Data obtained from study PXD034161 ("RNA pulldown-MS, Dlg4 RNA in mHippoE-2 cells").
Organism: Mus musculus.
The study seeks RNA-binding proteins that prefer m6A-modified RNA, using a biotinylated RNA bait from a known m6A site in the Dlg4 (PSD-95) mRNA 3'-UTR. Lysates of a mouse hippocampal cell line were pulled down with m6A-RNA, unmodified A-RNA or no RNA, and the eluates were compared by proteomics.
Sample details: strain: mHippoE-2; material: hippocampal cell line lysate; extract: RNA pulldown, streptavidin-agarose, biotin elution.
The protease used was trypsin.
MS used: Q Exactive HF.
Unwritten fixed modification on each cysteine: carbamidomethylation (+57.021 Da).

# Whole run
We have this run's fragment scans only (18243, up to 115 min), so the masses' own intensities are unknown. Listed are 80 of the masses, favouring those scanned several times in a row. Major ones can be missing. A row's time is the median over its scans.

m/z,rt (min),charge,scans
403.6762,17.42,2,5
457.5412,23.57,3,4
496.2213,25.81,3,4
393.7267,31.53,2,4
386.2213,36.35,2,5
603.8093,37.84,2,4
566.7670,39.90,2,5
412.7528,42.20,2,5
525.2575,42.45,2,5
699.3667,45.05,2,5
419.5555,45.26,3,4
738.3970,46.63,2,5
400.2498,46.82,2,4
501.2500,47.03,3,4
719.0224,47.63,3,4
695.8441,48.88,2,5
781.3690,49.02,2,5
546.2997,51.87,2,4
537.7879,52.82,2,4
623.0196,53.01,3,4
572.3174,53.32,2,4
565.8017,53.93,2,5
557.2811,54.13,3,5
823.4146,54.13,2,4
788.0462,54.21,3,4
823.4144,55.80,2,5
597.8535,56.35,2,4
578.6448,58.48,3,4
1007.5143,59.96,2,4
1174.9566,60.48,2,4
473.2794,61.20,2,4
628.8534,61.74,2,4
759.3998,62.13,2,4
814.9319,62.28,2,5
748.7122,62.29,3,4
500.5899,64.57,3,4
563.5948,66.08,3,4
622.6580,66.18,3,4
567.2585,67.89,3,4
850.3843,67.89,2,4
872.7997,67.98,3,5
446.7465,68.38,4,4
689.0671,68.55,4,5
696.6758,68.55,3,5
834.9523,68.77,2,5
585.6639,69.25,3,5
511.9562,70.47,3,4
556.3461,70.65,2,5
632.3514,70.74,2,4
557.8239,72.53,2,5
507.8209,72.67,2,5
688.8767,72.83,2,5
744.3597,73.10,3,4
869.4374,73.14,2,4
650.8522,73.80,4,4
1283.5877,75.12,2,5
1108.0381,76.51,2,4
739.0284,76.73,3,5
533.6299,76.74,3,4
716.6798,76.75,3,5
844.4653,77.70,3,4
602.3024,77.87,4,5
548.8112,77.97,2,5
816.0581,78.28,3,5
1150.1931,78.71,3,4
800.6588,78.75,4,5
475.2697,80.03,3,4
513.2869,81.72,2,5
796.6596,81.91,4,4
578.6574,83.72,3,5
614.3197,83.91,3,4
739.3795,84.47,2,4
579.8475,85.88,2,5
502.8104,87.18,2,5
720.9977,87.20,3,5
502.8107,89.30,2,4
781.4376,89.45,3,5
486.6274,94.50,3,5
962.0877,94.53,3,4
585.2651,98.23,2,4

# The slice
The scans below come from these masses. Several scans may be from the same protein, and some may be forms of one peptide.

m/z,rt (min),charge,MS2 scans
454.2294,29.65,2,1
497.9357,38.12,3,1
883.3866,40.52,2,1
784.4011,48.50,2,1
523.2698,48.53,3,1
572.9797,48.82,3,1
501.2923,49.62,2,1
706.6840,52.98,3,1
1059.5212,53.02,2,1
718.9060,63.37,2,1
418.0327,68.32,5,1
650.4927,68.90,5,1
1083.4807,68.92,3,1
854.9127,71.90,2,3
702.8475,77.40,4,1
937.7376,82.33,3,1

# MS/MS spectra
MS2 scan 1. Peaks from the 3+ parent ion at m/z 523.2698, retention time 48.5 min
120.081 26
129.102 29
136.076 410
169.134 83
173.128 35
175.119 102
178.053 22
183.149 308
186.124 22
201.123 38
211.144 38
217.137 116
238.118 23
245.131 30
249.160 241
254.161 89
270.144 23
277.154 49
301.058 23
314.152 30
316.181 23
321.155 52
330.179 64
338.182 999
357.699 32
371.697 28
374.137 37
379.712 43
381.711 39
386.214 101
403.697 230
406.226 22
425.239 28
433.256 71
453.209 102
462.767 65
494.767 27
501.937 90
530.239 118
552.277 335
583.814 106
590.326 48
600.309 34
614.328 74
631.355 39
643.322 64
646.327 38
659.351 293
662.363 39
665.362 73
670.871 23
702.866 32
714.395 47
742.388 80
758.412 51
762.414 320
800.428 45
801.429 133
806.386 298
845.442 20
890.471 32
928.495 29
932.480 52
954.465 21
Proposed peptides:
* YIRPEM(+15.99)PIVDYR (confidence 99%)
Interpreted peaks: 175.119 (y1) | 338.182 (y2) | 453.209 (y3) | 552.277 (y4) | 665.362 (y5) | 762.414 (y6) | 381.711 (y6(2+)) | 646.327 (y10(2+)) | 702.866 (y11(2+)) | 277.154 (b2) | 433.256 (b3) | 659.351 (b5) | 330.179 (b5(2+)) | 806.386 (b6) | 403.697 (b6(2+)) | 321.155 (y2-17) | 614.328 (y10-64(2+)) | 670.871 (y11-64(2+)) | 742.388 (b6-64) | 249.160 (a2) | 631.355 (a5) | 501.937 (parent-64(3+)) | 183.149 (int PI-28) | 211.144 (int PI) | 254.161 (int RP) | 374.137 (int PEM(+15.99)) | 425.239 (int PIVD) | 530.239 (int RPEM(+15.99)) | 136.076 (immonium Y)

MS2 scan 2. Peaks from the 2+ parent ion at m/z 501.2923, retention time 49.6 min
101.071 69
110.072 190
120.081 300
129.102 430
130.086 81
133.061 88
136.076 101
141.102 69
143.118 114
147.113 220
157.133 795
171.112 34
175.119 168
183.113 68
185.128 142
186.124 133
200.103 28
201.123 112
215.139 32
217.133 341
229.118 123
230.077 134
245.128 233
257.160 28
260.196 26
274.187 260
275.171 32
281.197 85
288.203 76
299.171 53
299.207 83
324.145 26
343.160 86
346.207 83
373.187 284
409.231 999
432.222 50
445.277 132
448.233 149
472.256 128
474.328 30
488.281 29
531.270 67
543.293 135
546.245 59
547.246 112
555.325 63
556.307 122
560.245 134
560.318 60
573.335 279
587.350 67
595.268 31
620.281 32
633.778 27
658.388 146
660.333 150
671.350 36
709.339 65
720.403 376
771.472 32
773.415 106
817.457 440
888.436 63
Proposed peptides:
* AIPFQVAQK (confidence 99%)
Interpreted peaks: 147.113 (y1) | 275.171 (y2) | 346.207 (y3) | 445.277 (y4) | 573.335 (y5) | 720.403 (y6) | 817.457 (y7) | 409.231 (y7(2+)) | 185.128 (b2) | 129.102 (y1-18) | 130.086 (y1-17) | 257.160 (y2-18) | 556.307 (y5-17) | 157.133 (a2) | 143.118 (int VA-28) | 171.112 (int VA) | 200.103 (int AQ) | 217.133 (int PF-28) | 245.128 (int PF) | 299.171 (int QVA) | 373.187 (int PFQ) | 472.256 (int PFQV) | 543.293 (int PFQVA) | 671.350 (int PFQVAQ) | 101.071 (immonium Q) | 120.081 (immonium F)

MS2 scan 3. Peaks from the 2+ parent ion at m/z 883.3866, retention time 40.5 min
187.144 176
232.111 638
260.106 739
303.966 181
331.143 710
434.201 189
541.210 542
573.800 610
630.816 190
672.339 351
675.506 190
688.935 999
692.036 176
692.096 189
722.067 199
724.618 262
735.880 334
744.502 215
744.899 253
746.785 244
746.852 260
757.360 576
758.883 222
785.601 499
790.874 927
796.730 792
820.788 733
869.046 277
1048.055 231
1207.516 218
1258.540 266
Proposed peptides:
* CVAIDCEM(+15.99)VGTGPQGR (confidence 90%)
Interpreted peaks: 672.339 (y7) | 1207.516 (y11) | 260.106 (b2) | 331.143 (b3) | 1258.540 (y12-64) | 232.111 (a2)

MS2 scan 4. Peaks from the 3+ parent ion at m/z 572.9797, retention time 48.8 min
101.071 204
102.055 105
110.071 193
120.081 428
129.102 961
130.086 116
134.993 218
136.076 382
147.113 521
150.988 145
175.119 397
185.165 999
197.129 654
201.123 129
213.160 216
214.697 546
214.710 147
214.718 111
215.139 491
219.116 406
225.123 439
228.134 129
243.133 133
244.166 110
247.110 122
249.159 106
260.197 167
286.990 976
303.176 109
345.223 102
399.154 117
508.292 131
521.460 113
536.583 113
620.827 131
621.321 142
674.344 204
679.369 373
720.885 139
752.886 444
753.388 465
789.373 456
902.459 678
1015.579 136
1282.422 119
Proposed peptides:
* VIM(+15.99)VQDAGKQEELLK (confidence 90%)
Interpreted peaks: 147.113 (y1) | 260.197 (y2) | 1015.579 (y9) | 508.292 (y9(2+)) | 679.369 (y12(2+)) | 752.886 (y13(2+)) | 213.160 (b2) | 129.102 (y1-18) | 130.086 (y1-17) | 620.827 (y11-18(2+)) | 621.321 (y11-17(2+)) | 720.885 (y13-64(2+)) | 185.165 (a2) | 101.071 (immonium Q) | 102.055 (immonium E) | 753.388 (y13(2+) iso1)

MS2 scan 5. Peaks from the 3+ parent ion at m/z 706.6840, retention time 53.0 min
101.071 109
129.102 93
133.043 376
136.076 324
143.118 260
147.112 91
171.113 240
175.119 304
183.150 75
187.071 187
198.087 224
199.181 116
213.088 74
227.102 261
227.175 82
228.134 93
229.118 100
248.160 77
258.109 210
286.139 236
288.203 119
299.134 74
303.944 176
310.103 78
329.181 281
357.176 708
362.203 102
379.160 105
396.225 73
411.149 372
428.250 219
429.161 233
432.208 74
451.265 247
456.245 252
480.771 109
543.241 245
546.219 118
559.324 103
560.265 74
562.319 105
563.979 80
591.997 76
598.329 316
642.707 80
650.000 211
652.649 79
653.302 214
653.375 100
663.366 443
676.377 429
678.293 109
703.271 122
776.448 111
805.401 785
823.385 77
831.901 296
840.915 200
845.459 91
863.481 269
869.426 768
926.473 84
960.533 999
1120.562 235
Proposed peptides:
* VAGEVPESTQCPSLTSLNTK (confidence 99%)
Interpreted peaks: 147.112 (y1) | 248.160 (y2) | 362.203 (y3) | 562.319 (y5) | 663.366 (y6) | 776.448 (y7) | 863.481 (y8) | 960.533 (y9) | 480.771 (y9(2+)) | 1120.562 (y10) | 831.901 (y15(2+)) | 171.113 (b2) | 228.134 (b3) | 357.176 (b4) | 456.245 (b5) | 129.102 (y1-18) | 823.385 (y15-17(2+)) | 143.118 (a2) | 329.181 (a4) | 428.250 (a5) | 258.109 (int AGE) | 286.139 (int GEV) | 543.241 (int PESTQ) | 703.271 (int PESTQC) | 101.071 (immonium Q) | 133.043 (immonium C(cam))

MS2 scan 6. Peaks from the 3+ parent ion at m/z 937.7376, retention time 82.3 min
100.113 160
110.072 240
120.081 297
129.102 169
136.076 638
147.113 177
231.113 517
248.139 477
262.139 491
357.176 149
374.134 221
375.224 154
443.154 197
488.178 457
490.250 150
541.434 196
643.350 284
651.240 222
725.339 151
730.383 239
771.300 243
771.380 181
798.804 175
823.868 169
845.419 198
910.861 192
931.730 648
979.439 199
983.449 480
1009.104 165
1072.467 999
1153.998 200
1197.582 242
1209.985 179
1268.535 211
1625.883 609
Proposed peptides:
* QFDNYGEEFTMHDTIGCYLDIDK (confidence 99%)
Interpreted peaks: 147.113 (y1) | 262.139 (y2) | 375.224 (y3) | 490.250 (y4) | 983.449 (y8) | 1197.582 (y10) | 725.339 (y12(2+)) | 979.439 (y16(2+)) | 1072.467 (y18(2+)) | 1153.998 (y19(2+)) | 1268.535 (y21(2+)) | 129.102 (y1-18) | 374.134 (b3-17) | 488.178 (b4-17) | 651.240 (b5-17) | 798.804 (b13-18(2+)) | 1209.985 (b20-18(2+)) | 248.139 (a2) | 931.730 (parent-18(3+)) | 110.072 (immonium H) | 120.081 (immonium F) | 136.076 (immonium Y)

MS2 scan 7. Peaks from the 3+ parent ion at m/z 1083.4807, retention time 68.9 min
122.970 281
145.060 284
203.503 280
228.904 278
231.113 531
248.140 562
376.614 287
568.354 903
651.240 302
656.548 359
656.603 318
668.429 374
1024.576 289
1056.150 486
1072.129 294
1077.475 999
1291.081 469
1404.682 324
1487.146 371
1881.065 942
Proposed peptides:
* QFDNYGEEFTM(+15.99)HDTIGCYLDIDKGHVK (confidence 60%)
* anything else (confidence 40%)
Interpreted peaks: 568.354 (y5) | 1024.576 (y9) | 1404.682 (y12) | 1291.081 (y22(2+)) | 1487.146 (y25(2+)) | 651.240 (b5-17) | 248.140 (a2) | 1077.475 (parent-18(3+))

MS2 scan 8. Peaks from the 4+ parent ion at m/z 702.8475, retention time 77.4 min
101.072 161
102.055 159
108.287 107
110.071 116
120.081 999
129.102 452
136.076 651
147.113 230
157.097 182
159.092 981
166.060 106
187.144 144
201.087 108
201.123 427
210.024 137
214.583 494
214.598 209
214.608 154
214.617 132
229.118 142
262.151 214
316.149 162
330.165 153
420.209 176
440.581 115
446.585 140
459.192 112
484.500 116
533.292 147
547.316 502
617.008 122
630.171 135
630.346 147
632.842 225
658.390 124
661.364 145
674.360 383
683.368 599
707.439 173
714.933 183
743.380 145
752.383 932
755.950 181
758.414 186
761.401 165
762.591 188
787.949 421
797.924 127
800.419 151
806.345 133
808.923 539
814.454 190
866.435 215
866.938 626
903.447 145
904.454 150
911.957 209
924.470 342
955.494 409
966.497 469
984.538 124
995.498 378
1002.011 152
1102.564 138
Proposed peptides:
* VGWSTM(+15.99)QASLDLGTDKFGFGFGGTGKK (confidence 90%)
Interpreted peaks: 147.113 (y1) | 547.316 (y6) | 955.494 (y10) | 1102.564 (y11) | 752.383 (y15(2+)) | 808.923 (y16(2+)) | 866.435 (y17(2+)) | 966.497 (y19(2+)) | 1002.011 (y20(2+)) | 157.097 (b2) | 806.345 (b7) | 743.380 (y15-18(2+)) | 800.419 (y16-17(2+)) | 129.102 (a2) | 316.149 (int SLD) | 101.072 (immonium Q) | 120.081 (immonium F) | 159.092 (immonium W)

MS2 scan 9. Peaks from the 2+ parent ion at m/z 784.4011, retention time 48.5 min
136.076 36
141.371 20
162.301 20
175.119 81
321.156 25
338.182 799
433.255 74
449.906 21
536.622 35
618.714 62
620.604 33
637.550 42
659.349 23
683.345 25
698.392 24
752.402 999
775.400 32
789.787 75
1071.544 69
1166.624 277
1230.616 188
Same neutral mass as scan 1, at another charge and at about the same time. Shared peaks include scan 1's b3, b5, y1 and y2.
Proposed peptides:
* YIRPEM(+15.99)PIVDYR (confidence 90%)
Interpreted peaks: 175.119 (y1) | 338.182 (y2) | 433.255 (b3) | 659.349 (b5) | 1230.616 (b10) | 321.156 (y2-17) | 1071.544 (y9-64) | 1166.624 (b10-64) | 752.402 (parent-64(2+)) | 775.400 (parent-18(2+)) | 683.345 (int PEM(+15.99)PIV) | 136.076 (immonium Y)

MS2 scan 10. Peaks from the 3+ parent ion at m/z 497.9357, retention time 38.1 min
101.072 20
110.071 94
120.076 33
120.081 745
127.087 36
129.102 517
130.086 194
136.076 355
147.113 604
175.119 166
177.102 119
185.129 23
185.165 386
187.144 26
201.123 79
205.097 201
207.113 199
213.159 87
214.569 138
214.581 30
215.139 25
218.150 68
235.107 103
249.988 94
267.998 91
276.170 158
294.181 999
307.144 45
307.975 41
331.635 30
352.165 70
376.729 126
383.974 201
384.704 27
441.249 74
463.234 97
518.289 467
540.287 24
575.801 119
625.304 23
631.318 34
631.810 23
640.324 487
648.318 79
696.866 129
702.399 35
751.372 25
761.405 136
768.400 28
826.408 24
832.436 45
Proposed peptides:
* VIEDGPEPRPNLR (confidence 99%)
Interpreted peaks: 175.119 (y1) | 376.729 (y6(2+)) | 441.249 (y7(2+)) | 518.289 (y9(2+)) | 575.801 (y10(2+)) | 640.324 (y11(2+)) | 696.866 (y12(2+)) | 213.159 (b2) | 631.318 (y11-18(2+)) | 631.810 (y11-17(2+)) | 185.165 (a2)

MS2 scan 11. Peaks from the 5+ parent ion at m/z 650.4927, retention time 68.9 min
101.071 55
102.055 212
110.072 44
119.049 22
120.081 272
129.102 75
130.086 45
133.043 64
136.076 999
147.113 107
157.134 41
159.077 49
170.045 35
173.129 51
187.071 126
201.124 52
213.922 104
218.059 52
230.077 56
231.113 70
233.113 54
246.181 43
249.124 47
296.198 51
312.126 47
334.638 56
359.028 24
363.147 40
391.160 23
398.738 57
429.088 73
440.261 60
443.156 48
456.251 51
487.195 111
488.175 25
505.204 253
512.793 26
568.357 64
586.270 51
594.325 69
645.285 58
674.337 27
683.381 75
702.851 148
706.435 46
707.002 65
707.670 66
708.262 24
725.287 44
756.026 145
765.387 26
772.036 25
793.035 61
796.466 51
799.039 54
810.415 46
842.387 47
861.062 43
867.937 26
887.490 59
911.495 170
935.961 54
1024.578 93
Proposed peptides:
* QFDNYGEEFTM(+15.99)HDTIGCYLDIDKGHVK (confidence 99%)
Interpreted peaks: 147.113 (y1) | 246.181 (y2) | 440.261 (y4) | 568.357 (y5) | 683.381 (y6) | 796.466 (y7) | 398.738 (y7(2+)) | 911.495 (y8) | 456.251 (y8(2+)) | 1024.578 (y9) | 512.793 (y9(2+)) | 594.325 (y10(2+)) | 674.337 (y11(2+)) | 702.851 (y12(2+)) | 935.961 (y16(2+)) | 707.002 (y18(3+)) | 756.026 (y19(3+)) | 799.039 (y20(3+)) | 861.062 (y22(3+)) | 391.160 (b3) | 505.204 (b4) | 725.287 (b6) | 129.102 (y1-18) | 130.086 (y1-17) | 487.195 (b4-18) | 488.175 (b4-17) | 708.262 (b6-17) | 101.071 (a1) | 159.077 (int GE-28) | 187.071 (int GE) | 218.059 (int GC) | 230.077 (int DN) | 231.113 (int FT-18) | 249.124 (int FT) | 102.055 (immonium E) | 110.072 (immonium H) | 120.081 (immonium F) | 133.043 (immonium C(cam)) | 136.076 (immonium Y)

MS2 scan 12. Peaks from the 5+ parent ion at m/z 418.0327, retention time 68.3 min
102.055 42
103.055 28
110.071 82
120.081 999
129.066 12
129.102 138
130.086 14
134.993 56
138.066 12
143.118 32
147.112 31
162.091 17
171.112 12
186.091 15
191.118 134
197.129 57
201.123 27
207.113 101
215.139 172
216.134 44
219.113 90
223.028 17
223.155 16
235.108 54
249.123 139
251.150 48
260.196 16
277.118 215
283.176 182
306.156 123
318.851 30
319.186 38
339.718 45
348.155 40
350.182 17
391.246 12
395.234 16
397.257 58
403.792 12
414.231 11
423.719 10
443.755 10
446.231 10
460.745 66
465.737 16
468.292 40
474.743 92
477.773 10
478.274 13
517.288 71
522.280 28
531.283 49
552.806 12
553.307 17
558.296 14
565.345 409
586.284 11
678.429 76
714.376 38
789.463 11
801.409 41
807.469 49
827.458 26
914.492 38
Proposed peptides:
* FSKN(+0.98)GKDLGLAFEIPAHIK (confidence 90%)
Interpreted peaks: 147.112 (y1) | 260.196 (y2) | 397.257 (y3) | 468.292 (y4) | 565.345 (y5) | 283.176 (y5(2+)) | 678.429 (y6) | 339.718 (y6(2+)) | 807.469 (y7) | 477.773 (y8(2+)) | 318.851 (y8(3+)) | 235.108 (b2) | 446.231 (b8(2+)) | 474.743 (b9(2+)) | 531.283 (b10(2+)) | 129.102 (y1-18) | 130.086 (y1-17) | 789.463 (y7-18) | 395.234 (y7-18(2+)) | 465.737 (b9-18(2+)) | 522.280 (b10-18(2+)) | 801.409 (b15-17(2+)) | 207.113 (a2) | 143.118 (int LG-28) | 171.112 (int LG) | 191.118 (int AF-28) | 216.134 (int SK) | 219.113 (int AF) | 223.155 (int HI-28) | 249.123 (int FE-28) | 251.150 (int HI) | 277.118 (int FE) | 306.156 (int PAH) | 348.155 (int AFE) | 414.231 (int GKDL) | 102.055 (immonium E) | 110.071 (immonium H) | 120.081 (immonium F) | 478.274 (y8(2+) iso1)

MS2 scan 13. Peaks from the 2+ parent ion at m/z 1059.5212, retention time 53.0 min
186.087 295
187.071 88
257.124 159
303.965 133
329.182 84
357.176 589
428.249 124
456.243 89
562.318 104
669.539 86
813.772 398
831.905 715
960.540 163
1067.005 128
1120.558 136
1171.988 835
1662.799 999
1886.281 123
The same neutral mass as scan 5, at another charge and at about the same time. Shared peaks include that scan's b4, b5, y5, y9, y10 and y15(2+).
Proposed peptides:
* VAGEVPESTQCPSLTSLNTK (confidence 90%)
Interpreted peaks: 562.318 (y5) | 960.540 (y9) | 1120.558 (y10) | 1662.799 (y15) | 831.905 (y15(2+)) | 357.176 (b4) | 456.243 (b5) | 329.182 (a4) | 428.249 (a5) | 187.071 (int GE)

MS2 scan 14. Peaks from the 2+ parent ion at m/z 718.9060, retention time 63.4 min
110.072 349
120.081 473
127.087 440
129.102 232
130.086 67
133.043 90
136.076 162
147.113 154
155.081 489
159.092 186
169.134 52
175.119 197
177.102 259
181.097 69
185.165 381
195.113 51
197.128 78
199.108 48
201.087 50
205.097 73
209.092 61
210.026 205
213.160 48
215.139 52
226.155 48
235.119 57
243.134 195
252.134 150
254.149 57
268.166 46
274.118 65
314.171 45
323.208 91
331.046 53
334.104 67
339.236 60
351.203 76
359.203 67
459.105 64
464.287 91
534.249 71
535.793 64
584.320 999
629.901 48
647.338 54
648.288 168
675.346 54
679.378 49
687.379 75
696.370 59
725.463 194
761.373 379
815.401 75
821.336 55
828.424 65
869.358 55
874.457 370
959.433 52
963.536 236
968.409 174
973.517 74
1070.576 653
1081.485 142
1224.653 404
Proposed peptides:
* IVGPPVILNCAQR (confidence 99%)
Interpreted peaks: 175.119 (y1) | 534.249 (y4) | 648.288 (y5) | 761.373 (y6) | 874.457 (y7) | 973.517 (y8) | 1070.576 (y9) | 535.793 (y9(2+)) | 584.320 (y10(2+)) | 1224.653 (y11) | 213.160 (b2) | 464.287 (b5) | 185.165 (a2) | 252.134 (int GPP) | 254.149 (int VGP) | 351.203 (int VGPP) | 133.043 (immonium C(cam))

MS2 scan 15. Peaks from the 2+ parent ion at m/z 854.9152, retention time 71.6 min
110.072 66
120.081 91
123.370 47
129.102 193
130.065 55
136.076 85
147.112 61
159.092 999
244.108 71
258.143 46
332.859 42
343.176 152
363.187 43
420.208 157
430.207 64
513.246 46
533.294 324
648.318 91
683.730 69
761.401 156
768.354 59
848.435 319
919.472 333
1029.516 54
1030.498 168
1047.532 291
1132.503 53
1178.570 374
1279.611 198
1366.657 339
Proposed peptides:
* VGWSTMQASLDLGTDK (confidence 99%)
Interpreted peaks: 147.112 (y1) | 363.187 (y3) | 420.208 (y4) | 533.294 (y5) | 648.318 (y6) | 761.401 (y7) | 848.435 (y8) | 919.472 (y9) | 1047.532 (y10) | 1178.570 (y11) | 1279.611 (y12) | 1366.657 (y13) | 343.176 (b3) | 430.207 (b4) | 1029.516 (y10-18) | 1030.498 (y10-17) | 768.354 (y14-17(2+)) | 513.246 (b5-18) | 129.102 (a2) | 244.108 (int GW) | 159.092 (immonium W)

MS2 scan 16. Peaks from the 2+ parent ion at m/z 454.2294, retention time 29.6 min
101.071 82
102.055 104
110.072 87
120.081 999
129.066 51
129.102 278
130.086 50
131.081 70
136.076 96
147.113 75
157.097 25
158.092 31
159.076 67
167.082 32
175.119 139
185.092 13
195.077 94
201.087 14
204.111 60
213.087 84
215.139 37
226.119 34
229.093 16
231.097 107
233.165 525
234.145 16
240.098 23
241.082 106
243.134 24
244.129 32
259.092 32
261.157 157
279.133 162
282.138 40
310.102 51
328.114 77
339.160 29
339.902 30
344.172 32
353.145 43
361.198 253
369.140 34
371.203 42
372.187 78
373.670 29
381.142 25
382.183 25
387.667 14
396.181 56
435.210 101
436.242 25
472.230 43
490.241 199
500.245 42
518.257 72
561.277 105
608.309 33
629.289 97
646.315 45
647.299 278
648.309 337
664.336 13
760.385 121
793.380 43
Proposed peptides:
* FIENQEK (confidence 35%)
* QIFEENK (confidence 20%)
* anything else (confidence 45%)
Interpreted peaks for the first candidate: 147.113 (y1) | 518.257 (y4) | 647.299 (y5) | 760.385 (y6) | 261.157 (b2) | 129.102 (y1-18) | 130.086 (y1-17) | 500.245 (y4-18) | 629.289 (y5-18) | 233.165 (a2) | 215.139 (int IE-28) | 243.134 (int IE) | 101.071 (immonium Q) | 102.055 (immonium E) | 120.081 (immonium F)

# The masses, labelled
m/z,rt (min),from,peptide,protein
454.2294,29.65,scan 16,FIENQEK (only a guess),-
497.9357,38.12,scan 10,VIEDGPEPRPNLR,Aqr
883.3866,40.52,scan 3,CVAIDCEM(+15.99)VGTGPQGR,Aen
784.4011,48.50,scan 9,YIRPEM(+15.99)PIVDYR,Aen
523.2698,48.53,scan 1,YIRPEM(+15.99)PIVDYR,Aen
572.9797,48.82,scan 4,VIM(+15.99)VQDAGKQEELLK,Ect2
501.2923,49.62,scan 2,AIPFQVAQK,Aen
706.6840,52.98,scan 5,VAGEVPESTQCPSLTSLNTK,Aen
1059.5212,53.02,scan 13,VAGEVPESTQCPSLTSLNTK,Aen
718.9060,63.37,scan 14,IVGPPVILNCAQR,Ect2
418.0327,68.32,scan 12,FSKN(+0.98)GKDLGLAFEIPAHIK,Ddx1
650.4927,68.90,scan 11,QFDNYGEEFTM(+15.99)HDTIGCYLDIDKGHVK,Ddx1
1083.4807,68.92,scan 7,QFDNYGEEFTM(+15.99)HDTIGCYLDIDKGHVK (uncertain),"Ddx1, if the peptide is right"
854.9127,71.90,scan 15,VGWSTMQASLDLGTDK,Ddx1
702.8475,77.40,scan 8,VGWSTM(+15.99)QASLDLGTDKFGFGFGGTGKK,Ddx1
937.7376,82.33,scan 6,QFDNYGEEFTMHDTIGCYLDIDK,Ddx1

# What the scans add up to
- Scans 1, 2, 3, 5, 9 and 13: 4 peptides of Apoptosis-enhancing nuclease (Aen, Q9CZI9). These scans cover residues 2-21, 109-124, 145-156 and 170-178 of its 336 residues.
- Scans 4 and 14: 2 peptides of Protein ECT2 (Ect2, Q07139). These scans cover residues 53-67 and 148-160 of its 913 residues.
- Scans 6, 8, 11, 12 and 15: 5 peptides of ATP-dependent RNA helicase DDX1 (Ddx1, Q91VR5). These scans cover residues 147-173 and 178-223 of its 740 residues. Scan 7 may belong here too.